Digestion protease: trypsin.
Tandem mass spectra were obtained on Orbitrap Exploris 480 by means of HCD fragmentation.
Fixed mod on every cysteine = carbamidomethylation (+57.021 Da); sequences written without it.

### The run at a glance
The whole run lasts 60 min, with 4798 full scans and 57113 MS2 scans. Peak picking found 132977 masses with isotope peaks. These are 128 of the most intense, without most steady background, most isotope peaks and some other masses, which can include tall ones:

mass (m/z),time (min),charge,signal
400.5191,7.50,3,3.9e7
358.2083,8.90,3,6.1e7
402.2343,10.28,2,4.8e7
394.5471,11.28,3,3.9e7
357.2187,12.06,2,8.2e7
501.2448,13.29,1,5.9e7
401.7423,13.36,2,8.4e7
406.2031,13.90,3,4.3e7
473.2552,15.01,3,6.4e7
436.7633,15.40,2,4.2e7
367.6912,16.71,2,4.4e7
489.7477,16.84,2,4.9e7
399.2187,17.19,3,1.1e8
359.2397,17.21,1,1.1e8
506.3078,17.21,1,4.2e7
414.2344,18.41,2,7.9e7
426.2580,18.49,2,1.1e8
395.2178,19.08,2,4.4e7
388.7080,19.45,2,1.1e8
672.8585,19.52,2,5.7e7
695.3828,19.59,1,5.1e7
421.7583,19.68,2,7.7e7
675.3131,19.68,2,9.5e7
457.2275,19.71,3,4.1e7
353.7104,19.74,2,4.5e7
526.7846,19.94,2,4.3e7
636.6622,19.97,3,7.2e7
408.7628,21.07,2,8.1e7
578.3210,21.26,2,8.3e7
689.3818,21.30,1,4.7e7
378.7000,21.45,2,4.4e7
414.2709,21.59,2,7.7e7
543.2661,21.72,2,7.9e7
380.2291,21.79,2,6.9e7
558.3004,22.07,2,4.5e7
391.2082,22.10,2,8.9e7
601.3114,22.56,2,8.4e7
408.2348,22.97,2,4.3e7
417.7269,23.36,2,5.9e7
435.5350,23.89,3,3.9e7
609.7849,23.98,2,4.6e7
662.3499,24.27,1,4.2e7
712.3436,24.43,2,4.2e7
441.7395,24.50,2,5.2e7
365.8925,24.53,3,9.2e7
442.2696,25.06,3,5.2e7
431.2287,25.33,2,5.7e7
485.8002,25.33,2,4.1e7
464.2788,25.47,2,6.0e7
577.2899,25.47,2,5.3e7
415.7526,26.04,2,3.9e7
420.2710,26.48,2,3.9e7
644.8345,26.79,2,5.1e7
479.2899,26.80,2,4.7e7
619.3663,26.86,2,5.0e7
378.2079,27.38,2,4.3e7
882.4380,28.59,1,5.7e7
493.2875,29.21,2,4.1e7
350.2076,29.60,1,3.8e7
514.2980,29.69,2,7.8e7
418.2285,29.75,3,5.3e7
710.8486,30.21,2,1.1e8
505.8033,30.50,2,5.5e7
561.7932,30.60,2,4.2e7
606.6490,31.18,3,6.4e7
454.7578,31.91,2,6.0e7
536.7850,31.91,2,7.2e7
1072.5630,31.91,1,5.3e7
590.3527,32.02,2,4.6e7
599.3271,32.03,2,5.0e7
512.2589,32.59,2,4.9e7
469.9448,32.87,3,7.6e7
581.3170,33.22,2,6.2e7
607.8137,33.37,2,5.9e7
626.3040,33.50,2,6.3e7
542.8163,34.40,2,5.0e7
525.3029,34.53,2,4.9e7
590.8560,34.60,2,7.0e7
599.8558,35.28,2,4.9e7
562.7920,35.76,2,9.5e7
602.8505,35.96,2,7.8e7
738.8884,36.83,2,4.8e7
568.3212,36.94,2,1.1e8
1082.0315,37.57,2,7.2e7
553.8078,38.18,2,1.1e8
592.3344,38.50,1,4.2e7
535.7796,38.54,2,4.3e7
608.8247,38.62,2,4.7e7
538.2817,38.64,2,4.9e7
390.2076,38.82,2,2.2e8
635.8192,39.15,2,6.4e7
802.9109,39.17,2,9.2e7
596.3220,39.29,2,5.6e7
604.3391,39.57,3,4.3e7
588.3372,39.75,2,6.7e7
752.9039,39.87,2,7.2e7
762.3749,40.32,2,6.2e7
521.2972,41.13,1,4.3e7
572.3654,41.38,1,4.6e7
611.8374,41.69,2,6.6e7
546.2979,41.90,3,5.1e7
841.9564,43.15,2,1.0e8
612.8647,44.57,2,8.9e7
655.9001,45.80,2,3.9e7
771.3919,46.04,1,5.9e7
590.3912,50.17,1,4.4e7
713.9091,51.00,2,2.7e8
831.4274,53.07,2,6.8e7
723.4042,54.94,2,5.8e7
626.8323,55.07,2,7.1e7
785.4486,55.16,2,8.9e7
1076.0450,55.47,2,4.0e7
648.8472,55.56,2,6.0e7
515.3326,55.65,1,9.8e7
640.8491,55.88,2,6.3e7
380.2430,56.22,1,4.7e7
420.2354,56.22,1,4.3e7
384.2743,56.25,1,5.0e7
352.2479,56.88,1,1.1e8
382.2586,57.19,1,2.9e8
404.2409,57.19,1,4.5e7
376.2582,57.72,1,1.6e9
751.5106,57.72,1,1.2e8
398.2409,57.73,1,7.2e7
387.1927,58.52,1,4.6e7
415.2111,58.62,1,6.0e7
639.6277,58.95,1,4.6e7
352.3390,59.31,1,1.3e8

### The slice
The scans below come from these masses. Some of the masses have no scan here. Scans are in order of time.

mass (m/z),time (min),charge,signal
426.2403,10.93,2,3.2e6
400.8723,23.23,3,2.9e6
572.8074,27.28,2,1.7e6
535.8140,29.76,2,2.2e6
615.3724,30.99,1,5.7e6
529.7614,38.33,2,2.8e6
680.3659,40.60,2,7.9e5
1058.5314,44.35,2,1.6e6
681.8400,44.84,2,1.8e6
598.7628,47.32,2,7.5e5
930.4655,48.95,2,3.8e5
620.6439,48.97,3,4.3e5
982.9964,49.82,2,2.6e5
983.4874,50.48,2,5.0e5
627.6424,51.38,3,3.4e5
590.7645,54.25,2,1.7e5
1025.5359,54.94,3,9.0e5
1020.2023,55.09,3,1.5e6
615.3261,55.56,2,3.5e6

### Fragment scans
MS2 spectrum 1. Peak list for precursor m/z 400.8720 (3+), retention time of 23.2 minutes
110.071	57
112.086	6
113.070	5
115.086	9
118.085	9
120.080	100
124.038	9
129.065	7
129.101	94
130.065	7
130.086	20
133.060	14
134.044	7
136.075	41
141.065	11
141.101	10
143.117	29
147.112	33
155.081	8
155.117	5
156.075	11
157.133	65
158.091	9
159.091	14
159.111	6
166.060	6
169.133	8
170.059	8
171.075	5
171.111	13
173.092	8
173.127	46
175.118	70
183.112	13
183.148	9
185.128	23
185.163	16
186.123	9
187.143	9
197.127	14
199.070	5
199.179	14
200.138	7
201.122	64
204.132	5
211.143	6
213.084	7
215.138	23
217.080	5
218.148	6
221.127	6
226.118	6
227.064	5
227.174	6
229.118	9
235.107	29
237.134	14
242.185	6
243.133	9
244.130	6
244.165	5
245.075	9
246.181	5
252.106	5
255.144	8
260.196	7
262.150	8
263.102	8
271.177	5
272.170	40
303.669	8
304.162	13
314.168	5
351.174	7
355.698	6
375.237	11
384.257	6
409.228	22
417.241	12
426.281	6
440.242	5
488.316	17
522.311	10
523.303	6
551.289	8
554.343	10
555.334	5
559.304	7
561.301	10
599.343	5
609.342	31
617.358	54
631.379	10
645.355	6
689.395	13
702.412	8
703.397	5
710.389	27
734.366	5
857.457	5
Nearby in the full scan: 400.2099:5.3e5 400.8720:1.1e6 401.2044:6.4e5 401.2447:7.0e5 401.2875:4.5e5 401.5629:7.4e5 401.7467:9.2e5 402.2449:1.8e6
Fragment assignments: y1 +R (175.118), y2 +P (272.170), y3 +H (409.228), y4 +I (522.311), y5 +S (609.342), y6 +T (710.389), y6(2+) (355.698), y7 +F (857.457), b2 +VE (229.118), y1-17 (158.091), y2-17 (255.144), a2 (201.122), immonium H (110.071), immonium R-17 (112.086), immonium F (120.080)
Top hit: VEDFTSIHPR, very high, 99%

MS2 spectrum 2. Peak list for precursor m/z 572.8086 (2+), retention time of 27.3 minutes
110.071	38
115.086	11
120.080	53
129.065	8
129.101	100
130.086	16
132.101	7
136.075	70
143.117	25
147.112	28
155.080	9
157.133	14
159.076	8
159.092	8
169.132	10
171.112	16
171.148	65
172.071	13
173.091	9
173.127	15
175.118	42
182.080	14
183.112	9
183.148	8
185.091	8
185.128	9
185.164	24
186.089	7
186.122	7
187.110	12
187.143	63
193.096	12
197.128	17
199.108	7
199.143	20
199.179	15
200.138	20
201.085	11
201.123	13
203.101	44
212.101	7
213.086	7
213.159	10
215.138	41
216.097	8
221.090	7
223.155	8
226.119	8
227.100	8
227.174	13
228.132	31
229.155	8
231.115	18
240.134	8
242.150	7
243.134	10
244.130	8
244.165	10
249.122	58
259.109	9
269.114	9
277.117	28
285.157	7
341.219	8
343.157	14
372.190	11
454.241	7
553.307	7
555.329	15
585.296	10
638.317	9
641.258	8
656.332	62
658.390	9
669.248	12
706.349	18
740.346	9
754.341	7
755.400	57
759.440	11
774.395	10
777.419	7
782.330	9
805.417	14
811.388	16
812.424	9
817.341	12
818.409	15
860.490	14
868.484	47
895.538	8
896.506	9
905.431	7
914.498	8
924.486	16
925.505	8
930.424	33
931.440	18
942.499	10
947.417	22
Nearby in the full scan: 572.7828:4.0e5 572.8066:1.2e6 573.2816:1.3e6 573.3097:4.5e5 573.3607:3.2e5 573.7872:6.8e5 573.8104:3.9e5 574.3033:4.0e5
Fragment assignments: y2 +PS (203.101), y5 +RPE (585.296), y6 +A (656.332), y7 +V (755.400), y8 +L (868.484), b2 +EF (277.117), b8 (942.499), y2-18 (185.091), y6-18 (638.317), b2-18 (259.109), b3-18 (372.190), b8-18 (924.486), a2 (249.122), a8 (914.498), int ARPE (454.241), immonium F (120.080)
Top hit: EFLVARPEPS, high, 90%

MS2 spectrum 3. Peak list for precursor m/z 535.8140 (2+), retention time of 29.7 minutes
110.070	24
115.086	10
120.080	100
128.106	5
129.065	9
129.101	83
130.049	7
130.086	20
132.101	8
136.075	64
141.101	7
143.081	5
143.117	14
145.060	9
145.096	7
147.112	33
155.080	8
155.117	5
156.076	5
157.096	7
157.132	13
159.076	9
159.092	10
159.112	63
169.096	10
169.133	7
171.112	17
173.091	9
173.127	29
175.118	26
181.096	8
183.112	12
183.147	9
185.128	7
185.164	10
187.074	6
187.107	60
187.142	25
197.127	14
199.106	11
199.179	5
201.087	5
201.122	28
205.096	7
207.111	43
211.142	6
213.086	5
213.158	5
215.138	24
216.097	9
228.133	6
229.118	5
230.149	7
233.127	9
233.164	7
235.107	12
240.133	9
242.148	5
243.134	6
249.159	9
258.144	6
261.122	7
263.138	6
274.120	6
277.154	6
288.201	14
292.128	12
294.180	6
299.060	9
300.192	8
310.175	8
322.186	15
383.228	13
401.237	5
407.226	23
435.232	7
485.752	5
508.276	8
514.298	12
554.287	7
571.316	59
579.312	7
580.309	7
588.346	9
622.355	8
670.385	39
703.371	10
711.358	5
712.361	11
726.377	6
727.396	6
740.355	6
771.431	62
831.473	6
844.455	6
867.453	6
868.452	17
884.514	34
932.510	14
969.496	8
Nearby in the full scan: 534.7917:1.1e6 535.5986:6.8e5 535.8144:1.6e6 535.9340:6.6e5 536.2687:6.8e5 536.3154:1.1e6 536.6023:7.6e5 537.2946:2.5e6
Fragment assignments: y1 +R (175.118), y2 +L (288.201), y4 +PE (514.298), y5 +G (571.316), y6 +V (670.385), y7 +T (771.431), y8 +I (884.514), b2 +SV (187.107), b3 +I (300.192), b4 +T (401.237), y5-17 (554.287), y5-18(2+) (277.154), b2-18 (169.096), b4-18 (383.228), a2 (159.112), int TVG-18 (240.133), int TVG (258.144)
Top hit: SVITVGPELR, very high, 99%

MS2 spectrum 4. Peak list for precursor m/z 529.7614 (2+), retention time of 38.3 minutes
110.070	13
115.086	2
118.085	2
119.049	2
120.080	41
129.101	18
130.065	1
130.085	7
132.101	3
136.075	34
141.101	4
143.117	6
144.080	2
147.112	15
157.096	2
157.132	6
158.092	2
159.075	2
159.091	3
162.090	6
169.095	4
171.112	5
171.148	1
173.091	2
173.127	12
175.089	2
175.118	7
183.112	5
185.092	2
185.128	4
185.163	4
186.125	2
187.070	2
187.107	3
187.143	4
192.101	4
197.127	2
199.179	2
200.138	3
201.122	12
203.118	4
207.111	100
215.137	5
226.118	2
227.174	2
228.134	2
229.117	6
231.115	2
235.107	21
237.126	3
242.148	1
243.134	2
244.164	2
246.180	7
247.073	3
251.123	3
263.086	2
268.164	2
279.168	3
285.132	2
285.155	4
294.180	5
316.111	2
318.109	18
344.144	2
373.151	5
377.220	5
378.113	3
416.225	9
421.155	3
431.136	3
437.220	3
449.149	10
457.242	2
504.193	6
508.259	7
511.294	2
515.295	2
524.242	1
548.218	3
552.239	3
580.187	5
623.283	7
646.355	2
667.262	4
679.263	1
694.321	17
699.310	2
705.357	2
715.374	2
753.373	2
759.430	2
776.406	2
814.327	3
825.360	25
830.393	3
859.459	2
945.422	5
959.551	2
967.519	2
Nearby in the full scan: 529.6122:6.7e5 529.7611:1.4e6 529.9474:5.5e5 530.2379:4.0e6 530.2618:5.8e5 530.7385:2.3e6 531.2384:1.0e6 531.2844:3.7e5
Fragment assignments: y1 +L (132.101), y2 +F (279.168), y3 +H (416.225), y4 +V (515.295), y6 +AE (715.374), y7 +D (830.393), y8 +D (945.422), b2 +ID (229.117), b3 +D (344.144), a2 (201.122), immonium H (110.070), immonium F (120.080)
Top hit: IDDAEVHFL, high, 85%; else anything else, very low, 15%

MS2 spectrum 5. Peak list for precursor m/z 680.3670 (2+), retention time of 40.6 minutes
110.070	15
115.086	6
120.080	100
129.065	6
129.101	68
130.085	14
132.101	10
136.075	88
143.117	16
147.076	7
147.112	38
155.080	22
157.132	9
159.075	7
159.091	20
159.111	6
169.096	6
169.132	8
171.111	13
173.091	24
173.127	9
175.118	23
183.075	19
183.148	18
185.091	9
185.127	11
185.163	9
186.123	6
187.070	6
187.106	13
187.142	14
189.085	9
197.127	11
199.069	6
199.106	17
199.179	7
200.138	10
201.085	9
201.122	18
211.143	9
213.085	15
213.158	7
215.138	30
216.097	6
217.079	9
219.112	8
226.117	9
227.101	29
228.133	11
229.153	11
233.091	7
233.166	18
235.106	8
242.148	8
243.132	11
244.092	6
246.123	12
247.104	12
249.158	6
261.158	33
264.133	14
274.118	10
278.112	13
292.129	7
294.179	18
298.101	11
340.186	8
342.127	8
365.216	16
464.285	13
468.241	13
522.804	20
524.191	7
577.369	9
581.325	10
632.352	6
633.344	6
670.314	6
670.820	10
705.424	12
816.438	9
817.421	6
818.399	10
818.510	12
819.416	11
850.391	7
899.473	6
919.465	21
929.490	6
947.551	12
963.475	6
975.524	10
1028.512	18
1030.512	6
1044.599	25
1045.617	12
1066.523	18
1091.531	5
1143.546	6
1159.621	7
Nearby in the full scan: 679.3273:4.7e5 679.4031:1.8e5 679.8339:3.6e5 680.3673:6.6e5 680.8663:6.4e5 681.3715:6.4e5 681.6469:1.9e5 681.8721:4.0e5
Fragment assignments: y1 +K (147.112), y2 +F (294.179), y3 +A (365.216), y4 +V (464.285), y5 +I (577.369), y6 +Q (705.424), y7 +L (818.510), y8 +E (947.551), y9 +P (1044.599), y9(2+) (522.804), y10 +D (1159.621), b2 +EA (201.085), b10 (1066.523), y1-18 (129.101), y1-17 (130.085), b2-18 (183.075), b3-18 (298.101), b5-18 (524.191), a2 (173.091), int PEL (340.186), int DPE (342.127), int PELQ (468.241), int PELQI (581.325), immonium F (120.080)
Top hit: EADPELQIVAFK, high, 90%

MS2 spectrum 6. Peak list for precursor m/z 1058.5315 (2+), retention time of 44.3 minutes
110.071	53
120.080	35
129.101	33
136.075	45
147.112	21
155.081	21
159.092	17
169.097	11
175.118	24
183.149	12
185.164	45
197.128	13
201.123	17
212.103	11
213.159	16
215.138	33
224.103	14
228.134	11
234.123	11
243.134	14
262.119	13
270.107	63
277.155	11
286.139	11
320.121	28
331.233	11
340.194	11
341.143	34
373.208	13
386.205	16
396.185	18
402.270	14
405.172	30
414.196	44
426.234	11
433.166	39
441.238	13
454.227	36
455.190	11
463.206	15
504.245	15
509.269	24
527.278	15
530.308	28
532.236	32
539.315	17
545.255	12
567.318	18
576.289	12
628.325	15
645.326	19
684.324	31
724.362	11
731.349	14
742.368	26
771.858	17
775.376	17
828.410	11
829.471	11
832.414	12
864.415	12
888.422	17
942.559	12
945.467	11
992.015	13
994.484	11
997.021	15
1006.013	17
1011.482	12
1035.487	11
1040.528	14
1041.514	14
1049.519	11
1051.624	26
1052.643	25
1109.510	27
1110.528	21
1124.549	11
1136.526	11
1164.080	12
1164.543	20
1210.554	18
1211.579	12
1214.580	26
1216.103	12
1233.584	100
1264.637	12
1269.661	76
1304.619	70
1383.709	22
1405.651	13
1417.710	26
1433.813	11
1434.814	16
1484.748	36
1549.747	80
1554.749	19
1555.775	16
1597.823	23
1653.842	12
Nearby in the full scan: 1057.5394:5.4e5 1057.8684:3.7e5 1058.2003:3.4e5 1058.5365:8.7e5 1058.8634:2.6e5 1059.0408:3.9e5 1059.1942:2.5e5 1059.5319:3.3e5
Fragment assignments: y1 +R (175.118), y5 (576.289), y9 (1109.510), y10 +T (1210.554), y13 +PNK (1549.747), y13(2+) (775.376), b2 +PA (169.097), b4 +GD (341.143), b5 +I (454.227), b6 +L (567.318), b12 (1264.637), a5 (426.234), a6 (539.315), precursor-18(2+) (1049.519), immonium Y (136.075), immonium W (159.092)
Top hit: PAGDILPNKTPCYITGWGR, very high, 99%

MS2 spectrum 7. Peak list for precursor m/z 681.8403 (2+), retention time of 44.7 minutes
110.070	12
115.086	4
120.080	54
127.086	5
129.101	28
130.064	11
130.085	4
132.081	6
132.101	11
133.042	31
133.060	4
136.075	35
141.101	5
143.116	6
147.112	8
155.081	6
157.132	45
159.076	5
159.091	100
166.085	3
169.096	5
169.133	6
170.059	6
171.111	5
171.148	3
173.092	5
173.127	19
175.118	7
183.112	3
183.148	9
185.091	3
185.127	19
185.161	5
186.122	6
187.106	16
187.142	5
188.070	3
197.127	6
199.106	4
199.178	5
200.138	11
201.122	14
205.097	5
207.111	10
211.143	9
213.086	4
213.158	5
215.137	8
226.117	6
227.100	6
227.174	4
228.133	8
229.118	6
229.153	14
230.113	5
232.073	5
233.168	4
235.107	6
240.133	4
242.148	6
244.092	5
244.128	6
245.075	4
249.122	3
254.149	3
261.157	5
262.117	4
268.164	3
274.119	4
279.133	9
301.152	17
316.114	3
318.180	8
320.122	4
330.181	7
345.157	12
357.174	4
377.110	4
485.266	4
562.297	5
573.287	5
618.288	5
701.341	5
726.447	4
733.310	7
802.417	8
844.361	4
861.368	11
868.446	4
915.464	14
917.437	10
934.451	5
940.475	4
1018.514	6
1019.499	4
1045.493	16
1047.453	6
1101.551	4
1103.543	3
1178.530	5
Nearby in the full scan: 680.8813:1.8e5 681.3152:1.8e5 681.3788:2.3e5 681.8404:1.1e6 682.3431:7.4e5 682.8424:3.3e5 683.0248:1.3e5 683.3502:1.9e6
Fragment assignments: y1 +L (132.101), y2 +W (318.180), y8 (1018.514), b2 +AL (185.127), b3 +C (345.157), b8 (917.437), b9 +Q (1045.493), a2 (157.132), int LDQ (357.174), int CSE (377.110), int KLDQ (485.266), immonium C(cam) (133.042), immonium W (159.091)
Top hit: ALCSEKLDQWL, moderate, 75%; else anything else, very low, 25%

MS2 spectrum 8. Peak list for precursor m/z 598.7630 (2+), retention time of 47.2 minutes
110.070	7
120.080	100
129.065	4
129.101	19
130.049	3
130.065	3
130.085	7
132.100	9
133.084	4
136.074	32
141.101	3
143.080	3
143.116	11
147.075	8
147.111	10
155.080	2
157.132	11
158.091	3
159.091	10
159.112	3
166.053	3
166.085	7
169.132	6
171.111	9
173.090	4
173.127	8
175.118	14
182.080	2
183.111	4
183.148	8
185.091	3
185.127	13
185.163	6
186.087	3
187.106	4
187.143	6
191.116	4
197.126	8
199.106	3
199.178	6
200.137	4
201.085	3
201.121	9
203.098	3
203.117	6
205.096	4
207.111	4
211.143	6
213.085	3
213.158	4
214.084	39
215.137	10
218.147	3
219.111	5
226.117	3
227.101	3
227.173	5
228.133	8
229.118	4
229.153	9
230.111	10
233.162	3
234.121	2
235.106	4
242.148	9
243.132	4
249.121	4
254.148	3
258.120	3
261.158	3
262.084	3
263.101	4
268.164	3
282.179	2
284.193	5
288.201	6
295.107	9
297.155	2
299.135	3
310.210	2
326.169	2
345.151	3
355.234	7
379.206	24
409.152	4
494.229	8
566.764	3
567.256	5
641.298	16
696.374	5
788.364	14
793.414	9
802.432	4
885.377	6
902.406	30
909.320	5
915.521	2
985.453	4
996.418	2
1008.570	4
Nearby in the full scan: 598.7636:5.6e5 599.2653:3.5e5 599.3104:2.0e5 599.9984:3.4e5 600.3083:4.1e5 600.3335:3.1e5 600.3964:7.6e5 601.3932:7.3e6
Fragment assignments: y1 +R (175.118), y3 +GF (379.206), y4 +D (494.229), y5 +F (641.298), y6 +F (788.364), y7 +N (902.406), b2 +FM[Oxidation] (295.107), b3 +N (409.152), y1-17 (158.091), y7-17 (885.377), b3-64 (345.151), immonium F (120.080)
Top hit: FM[Oxidation]NFFDGFR, very high, 99%

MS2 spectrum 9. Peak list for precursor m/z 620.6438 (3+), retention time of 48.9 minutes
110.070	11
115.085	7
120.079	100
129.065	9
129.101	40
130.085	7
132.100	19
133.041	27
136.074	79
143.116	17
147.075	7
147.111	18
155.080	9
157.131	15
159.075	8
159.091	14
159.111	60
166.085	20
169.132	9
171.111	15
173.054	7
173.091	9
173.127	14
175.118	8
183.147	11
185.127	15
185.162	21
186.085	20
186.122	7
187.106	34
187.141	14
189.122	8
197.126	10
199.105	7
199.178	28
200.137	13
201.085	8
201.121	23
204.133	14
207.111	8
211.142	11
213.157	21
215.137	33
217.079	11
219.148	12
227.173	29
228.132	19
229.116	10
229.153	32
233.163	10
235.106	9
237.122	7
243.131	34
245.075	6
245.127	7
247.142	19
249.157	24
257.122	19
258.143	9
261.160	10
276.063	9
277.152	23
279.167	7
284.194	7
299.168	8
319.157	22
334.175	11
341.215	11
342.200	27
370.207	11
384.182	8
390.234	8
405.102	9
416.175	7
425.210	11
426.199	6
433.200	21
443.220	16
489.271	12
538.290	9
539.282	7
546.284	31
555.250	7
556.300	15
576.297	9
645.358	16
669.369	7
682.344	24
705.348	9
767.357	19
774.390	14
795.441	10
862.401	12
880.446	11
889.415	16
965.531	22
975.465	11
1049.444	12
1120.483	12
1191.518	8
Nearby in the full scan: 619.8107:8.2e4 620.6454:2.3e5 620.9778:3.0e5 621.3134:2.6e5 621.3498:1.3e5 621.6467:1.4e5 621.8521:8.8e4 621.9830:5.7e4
Fragment assignments: y1 +K (147.111), y2 +G (204.133), y3 +N[Deamidated] (319.157), y4 +N (433.200), y5 +L (546.284), y7 +EV (774.390), y8 +D (889.415), y9 +C (1049.444), y10 +A (1120.483), y11 +A (1191.518), b2 +SV (187.106), b3 +A (258.143), b5 +NA (443.220), b6 +I (556.300), y1-18 (129.101), y1-17 (130.085), y2-18 (186.122), y4-17 (416.175), b5-18 (425.210), b5-17 (426.199), b6-18 (538.290), b6-17 (539.282), a2 (159.111), int ANA (257.122), int NAI (299.168), int EVL (342.200), int ANAI (370.207), int CDE (405.102), immonium C(cam) (133.041)
Top hit: SVANAIIAACDEVLNN[Deamidated]GK, very high, 99%

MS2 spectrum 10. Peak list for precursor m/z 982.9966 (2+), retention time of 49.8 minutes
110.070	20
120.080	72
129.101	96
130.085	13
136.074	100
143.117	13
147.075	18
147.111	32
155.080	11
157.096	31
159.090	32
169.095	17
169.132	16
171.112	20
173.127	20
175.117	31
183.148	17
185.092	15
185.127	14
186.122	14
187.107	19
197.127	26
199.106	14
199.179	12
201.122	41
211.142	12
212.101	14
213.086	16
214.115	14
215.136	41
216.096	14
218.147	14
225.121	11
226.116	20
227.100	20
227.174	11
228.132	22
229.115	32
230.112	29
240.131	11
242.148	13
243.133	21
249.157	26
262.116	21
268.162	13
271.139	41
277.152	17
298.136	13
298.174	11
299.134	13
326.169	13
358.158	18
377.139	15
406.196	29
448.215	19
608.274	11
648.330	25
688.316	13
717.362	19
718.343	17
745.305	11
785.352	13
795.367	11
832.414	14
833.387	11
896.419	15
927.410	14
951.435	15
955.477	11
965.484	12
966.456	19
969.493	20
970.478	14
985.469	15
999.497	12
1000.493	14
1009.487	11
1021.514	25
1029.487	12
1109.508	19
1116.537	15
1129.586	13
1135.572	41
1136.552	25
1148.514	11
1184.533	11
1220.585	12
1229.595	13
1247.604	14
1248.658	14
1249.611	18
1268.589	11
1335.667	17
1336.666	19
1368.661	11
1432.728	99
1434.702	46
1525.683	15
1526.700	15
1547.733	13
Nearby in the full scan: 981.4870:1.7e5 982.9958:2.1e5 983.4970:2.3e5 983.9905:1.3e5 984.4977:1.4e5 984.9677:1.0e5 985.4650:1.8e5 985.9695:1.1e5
Fragment assignments: y1 +R (175.117), y9 (1021.514), y10 +N (1135.572), y11 +I (1248.658), y12 +S (1335.667), y13 +P (1432.728), y14 +D (1547.733), b2 +GV (157.096), b3 +N (271.139), y16-17(2+) (896.419), b9-17 (927.410), a2 (129.101), int PSI (298.174), immonium F (120.080), y12 M+1 (1336.666)
Top hit: GVNFDPSINGGEEITLFR, high, 85%; else anything else, very low, 15%

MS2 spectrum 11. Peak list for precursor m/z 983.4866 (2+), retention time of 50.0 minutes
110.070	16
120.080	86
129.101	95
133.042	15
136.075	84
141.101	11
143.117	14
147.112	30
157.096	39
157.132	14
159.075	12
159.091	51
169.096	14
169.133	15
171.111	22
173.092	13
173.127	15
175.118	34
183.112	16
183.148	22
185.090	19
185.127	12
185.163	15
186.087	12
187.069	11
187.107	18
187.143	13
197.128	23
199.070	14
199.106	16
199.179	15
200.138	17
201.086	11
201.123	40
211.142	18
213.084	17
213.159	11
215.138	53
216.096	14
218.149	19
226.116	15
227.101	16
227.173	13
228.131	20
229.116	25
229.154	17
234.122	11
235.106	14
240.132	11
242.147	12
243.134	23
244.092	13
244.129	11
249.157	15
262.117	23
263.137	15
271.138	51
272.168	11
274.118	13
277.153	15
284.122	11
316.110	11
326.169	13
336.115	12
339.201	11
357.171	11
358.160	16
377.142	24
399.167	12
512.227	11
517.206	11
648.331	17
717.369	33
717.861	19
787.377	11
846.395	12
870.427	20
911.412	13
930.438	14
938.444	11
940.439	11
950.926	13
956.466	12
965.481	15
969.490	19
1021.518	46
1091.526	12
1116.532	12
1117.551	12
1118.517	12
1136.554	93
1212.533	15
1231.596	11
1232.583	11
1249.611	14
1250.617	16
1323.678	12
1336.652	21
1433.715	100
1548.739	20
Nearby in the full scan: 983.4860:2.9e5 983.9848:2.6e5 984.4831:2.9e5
Compared with scan 10, this peptide measures about 0.98 Da heavier. Recurring here: that scan's b2, b3, y1 and y9. Shifted by that mass: that scan's y10 to 1136.554, y11 to 1249.611, y12 to 1336.652, y13 to 1433.715, y14 to 1548.739.
Fragment assignments: y1 +R (175.118), y9 (1021.518), y10 +N[Deamidated] (1136.554), y11 +I (1249.611), y12 +S (1336.652), y13 +P (1433.715), y13(2+) (717.369), y14 +D (1548.739), b2 +GV (157.096), b3 +N (271.138), y10-18 (1118.517), y11-17 (1232.583), a2 (129.101), int GGE (244.092), int GEE (316.110), int NFD (377.142), immonium F (120.080), y11 M+1 (1250.617)
Top hit: GVNFDPSIN[Deamidated]GGEEITLFR, moderate, 80%; else anything else, very low, 20%

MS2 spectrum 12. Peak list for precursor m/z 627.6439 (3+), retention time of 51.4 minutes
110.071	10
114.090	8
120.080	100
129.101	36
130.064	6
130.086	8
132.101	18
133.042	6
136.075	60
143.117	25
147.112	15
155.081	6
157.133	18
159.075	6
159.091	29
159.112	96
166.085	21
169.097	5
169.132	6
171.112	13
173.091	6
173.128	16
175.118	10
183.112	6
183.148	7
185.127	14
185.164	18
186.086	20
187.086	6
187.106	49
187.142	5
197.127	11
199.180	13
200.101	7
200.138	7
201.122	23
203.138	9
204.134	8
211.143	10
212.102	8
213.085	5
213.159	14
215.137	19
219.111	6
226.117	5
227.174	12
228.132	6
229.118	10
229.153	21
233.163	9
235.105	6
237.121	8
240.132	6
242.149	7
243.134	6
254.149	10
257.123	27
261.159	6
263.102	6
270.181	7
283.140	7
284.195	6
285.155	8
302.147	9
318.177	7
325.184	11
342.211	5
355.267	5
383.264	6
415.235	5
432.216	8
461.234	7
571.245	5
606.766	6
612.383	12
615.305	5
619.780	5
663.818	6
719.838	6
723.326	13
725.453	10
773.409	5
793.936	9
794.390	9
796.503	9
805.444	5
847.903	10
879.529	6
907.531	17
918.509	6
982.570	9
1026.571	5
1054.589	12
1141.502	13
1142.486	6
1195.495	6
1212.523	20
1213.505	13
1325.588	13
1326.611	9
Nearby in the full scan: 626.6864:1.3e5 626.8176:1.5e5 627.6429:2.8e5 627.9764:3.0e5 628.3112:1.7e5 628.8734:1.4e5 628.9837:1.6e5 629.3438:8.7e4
Against scan 9, this peptide measures about 21.00 Da heavier. The peaks in common include scan 9's b2, y1 and y2. Shifted by that mass: that scan's y11 to 1212.523.
Fragment assignments: y1 +K (147.112), y2 +G (204.134), y3 +N (318.177), y4 +N (432.216), y7 +EVL (773.409), y10(2+) +ACD[Cation:Na] (571.245), y11 +A (1212.523), y11(2+) (606.766), y12 +I (1325.588), y13(2+) +I (719.838), y16(2+) +ANA (847.903), b2 +SV (187.106), y1-18 (129.101), y1-17 (130.086), y11-17 (1195.495), b2-18 (169.097), b3-18 (240.132), a2 (159.112), int ANA (257.123), int VAN (285.155), immonium C(cam) (133.042)
Top hit: SVANAIIAACDEVLNNGK and a sodium ion in place of a proton (+21.982 Da), position not fixed by the fragments, high, 90%

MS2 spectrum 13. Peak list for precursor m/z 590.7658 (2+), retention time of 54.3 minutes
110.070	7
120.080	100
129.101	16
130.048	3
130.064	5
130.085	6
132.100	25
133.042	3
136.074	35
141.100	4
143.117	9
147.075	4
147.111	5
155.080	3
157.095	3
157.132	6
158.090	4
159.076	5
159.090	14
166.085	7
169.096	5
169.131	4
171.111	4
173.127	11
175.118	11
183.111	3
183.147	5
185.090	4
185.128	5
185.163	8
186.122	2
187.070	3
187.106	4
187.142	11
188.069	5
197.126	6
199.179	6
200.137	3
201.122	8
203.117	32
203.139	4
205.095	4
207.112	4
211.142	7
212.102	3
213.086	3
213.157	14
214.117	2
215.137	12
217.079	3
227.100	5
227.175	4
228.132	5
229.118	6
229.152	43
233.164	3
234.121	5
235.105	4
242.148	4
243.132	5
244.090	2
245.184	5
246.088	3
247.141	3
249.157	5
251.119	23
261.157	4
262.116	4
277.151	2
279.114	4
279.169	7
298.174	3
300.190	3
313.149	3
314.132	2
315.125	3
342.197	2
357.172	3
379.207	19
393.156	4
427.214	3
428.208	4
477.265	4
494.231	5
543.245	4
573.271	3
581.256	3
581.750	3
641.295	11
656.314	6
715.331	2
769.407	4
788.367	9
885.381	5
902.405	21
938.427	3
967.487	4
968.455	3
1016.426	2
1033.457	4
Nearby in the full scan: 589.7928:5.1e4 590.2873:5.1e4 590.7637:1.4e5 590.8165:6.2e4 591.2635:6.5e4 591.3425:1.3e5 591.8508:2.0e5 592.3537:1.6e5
Compared with scan 8, the neutral mass is about 15.99 Da lighter. The peaks in common include that scan's y1, y3, y4, y5, y6 and y7. Shifted by that mass: that scan's b2 to 279.114, b3 to 393.156.
Fragment assignments: y1 +R (175.118), y3 +GF (379.207), y4 +D (494.231), y5 +F (641.295), y6 +F (788.367), y7 +N (902.405), y8 +M (1033.457), b2 +FM (279.114), b3 +N (393.156), y1-17 (158.090), y7-17 (885.381), y8-17 (1016.426), a2 (251.119), precursor-18(2+) (581.750), immonium F (120.080)
Top hit: FMNFFDGFR, very high, 99%

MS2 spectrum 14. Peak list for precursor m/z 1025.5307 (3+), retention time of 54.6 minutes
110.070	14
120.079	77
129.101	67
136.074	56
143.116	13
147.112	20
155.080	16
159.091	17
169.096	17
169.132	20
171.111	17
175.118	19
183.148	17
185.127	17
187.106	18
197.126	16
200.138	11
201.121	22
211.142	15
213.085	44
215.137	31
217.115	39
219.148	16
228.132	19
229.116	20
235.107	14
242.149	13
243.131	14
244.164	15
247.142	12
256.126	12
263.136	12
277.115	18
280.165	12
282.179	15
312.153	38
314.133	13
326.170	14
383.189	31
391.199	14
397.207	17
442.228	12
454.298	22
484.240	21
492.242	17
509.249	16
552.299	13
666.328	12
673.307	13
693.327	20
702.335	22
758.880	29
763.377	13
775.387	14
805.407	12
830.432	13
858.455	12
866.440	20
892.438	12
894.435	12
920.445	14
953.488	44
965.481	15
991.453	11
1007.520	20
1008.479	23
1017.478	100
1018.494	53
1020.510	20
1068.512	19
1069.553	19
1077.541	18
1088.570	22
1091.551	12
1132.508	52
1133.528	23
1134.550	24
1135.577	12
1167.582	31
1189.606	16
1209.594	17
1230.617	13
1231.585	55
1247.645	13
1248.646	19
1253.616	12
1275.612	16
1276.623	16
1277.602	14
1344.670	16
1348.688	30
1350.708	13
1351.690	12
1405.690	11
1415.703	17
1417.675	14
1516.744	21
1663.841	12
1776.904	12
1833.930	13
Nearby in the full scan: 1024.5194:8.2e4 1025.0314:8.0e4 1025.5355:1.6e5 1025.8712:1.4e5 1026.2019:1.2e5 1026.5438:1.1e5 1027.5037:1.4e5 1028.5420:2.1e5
Fragment assignments: y1 +K (147.112), y2 +P (244.164), y3 +M[Oxidation] (391.199), y4 +T (492.242), y7 +LAE (805.407), y8 +D (920.445), y9 +P (1017.478), y9(2+) (509.249), y10 +D (1132.508), y11 +V (1231.585), y12 +I (1344.670), y13 +A (1415.703), b2 +GI (171.111), b5(2+) +KYP (280.165), b8 +IAD (858.455), b11 +FEI (1247.645), b12 +T (1348.688), b15(2+) +PDV (830.432), b21(2+) (1135.577), y1-18 (129.101), y9-64 (953.488), y10-64 (1068.512), y11-64 (1167.582), b3-17 (282.179), b11-17 (1230.617), b20-17(2+) (1069.553), a2 (143.116), int PDV (312.153), int TPD (314.133), int PDL (326.170), int PDVA (383.189), int PIAD (397.207), immonium F (120.079), immonium Y (136.074), b11 M+1 (1248.646)
Top hit: GIKYPIADFEITPDVAIVDPDLAETM[Oxidation]PK, very high, 99%

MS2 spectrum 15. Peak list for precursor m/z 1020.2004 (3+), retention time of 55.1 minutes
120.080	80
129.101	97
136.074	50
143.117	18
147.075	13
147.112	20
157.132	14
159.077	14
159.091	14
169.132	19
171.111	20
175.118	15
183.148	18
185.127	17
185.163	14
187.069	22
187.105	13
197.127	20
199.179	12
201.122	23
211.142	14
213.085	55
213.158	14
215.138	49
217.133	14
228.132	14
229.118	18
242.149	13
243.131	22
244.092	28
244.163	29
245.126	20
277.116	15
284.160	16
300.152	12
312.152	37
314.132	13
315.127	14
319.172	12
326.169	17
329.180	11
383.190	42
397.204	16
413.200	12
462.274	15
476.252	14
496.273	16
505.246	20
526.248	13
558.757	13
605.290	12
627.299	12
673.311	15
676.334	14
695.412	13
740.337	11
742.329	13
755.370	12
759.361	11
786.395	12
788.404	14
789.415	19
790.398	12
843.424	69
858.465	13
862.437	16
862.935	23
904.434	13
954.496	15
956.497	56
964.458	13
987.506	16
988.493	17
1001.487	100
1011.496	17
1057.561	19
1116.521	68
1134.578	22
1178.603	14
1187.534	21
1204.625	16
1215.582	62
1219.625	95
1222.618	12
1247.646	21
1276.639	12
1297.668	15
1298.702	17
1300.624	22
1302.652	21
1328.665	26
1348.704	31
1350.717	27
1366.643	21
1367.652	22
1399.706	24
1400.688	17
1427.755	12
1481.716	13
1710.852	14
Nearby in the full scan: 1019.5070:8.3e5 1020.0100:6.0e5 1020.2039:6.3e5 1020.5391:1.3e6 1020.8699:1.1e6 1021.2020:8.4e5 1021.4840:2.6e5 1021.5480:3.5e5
Relative to scan 14, this peptide measures about 15.99 Da lighter. Recurring here: that scan's b2, b8, b11, b12, y1 and y2. Shifted by that mass: scan 14's y4 to 476.252, y7 to 789.415, y8 to 904.434, y9 to 1001.487, y10 to 1116.521.
Fragment assignments: y1 +K (147.112), y2 +P (244.163), y4 +TM (476.252), y5 +E (605.290), y6 +A (676.334), y7 +L (789.415), y8 +D (904.434), y9 +P (1001.487), y10 +D (1116.521), y10(2+) (558.757), y11 +V (1215.582), y12 +I (1328.665), y13 +A (1399.706), y16 +PDV (1710.852), b2 +GI (171.111), b4 +KY (462.274), b8 (858.465), b10 +FE (1134.578), b11 +I (1247.646), b12 +T (1348.704), y1-18 (129.101), b9-18 (987.506), b9-17 (988.493), b13-18 (1427.755), a2 (143.117), int IAD (300.152), int PDV (312.152), int TPD (314.132), int PDL (326.169), int PDVA (383.190), int PIAD (397.204), int TPDV (413.200), int PDVAI (496.273), int PDLAE (526.248), int PIADFE (673.311), immonium F (120.080), immonium Y (136.074)
Top hit: GIKYPIADFEITPDVAIVDPDLAETMPK, very high, 99%

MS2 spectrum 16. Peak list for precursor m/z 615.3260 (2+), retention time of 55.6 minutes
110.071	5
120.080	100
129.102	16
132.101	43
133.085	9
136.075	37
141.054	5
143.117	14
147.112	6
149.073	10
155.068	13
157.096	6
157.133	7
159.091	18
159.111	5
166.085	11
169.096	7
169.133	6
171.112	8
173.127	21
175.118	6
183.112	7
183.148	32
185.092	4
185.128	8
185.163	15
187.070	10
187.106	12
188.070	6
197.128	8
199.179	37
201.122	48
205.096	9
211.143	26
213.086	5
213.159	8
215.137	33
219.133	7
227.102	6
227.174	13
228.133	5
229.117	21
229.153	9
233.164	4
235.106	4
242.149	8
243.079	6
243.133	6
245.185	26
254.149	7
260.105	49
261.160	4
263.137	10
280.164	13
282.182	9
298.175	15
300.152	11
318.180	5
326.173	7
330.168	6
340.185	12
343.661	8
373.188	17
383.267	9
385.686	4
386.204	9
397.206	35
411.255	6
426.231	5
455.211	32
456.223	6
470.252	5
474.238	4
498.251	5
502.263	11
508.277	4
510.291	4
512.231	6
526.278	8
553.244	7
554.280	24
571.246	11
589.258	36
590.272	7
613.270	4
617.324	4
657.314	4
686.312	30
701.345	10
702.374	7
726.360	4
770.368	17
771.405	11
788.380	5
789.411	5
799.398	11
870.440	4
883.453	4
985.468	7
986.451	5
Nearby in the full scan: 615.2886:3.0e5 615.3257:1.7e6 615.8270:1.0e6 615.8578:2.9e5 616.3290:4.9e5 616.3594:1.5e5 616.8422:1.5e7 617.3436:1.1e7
Fragment assignments: y1 +L (132.101), y2 +L (245.185), b2 +MQ (260.105), b3 +I (373.188), b4 +T (474.238), b5 +D (589.258), b6 +P (686.312), b7 +I (799.398), b8 +A (870.440), b9 +D (985.468), y2-18 (227.174), b2-17 (243.079), b4-18 (456.223), b5-18 (571.246), a7 (771.405)
Top hit: MQITDPIADLL, very high, 99%

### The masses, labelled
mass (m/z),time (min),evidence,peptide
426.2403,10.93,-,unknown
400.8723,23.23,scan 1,VEDFTSIHPR
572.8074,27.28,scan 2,EFLVARPEPS
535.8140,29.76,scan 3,SVITVGPELR
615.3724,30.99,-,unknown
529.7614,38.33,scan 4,IDDAEVHFL
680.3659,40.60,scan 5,EADPELQIVAFK
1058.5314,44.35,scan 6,PAGDILPNKTPCYITGWGR
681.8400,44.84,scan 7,ALCSEKLDQWL (uncertain)
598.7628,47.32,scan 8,FM[Oxidation]NFFDGFR
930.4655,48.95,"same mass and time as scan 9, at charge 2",SVANAIIAACDEVLNN[Deamidated]GK
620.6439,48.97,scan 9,SVANAIIAACDEVLNN[Deamidated]GK
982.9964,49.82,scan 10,GVNFDPSINGGEEITLFR
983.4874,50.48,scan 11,GVNFDPSIN[Deamidated]GGEEITLFR (uncertain)
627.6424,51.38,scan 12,SVANAIIAACDEVLNNGK + a sodium ion in place of a proton (+21.982 Da) (site open)
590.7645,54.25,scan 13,FMNFFDGFR
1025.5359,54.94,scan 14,GIKYPIADFEITPDVAIVDPDLAETM[Oxidation]PK
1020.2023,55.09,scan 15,GIKYPIADFEITPDVAIVDPDLAETMPK
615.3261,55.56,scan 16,MQITDPIADLL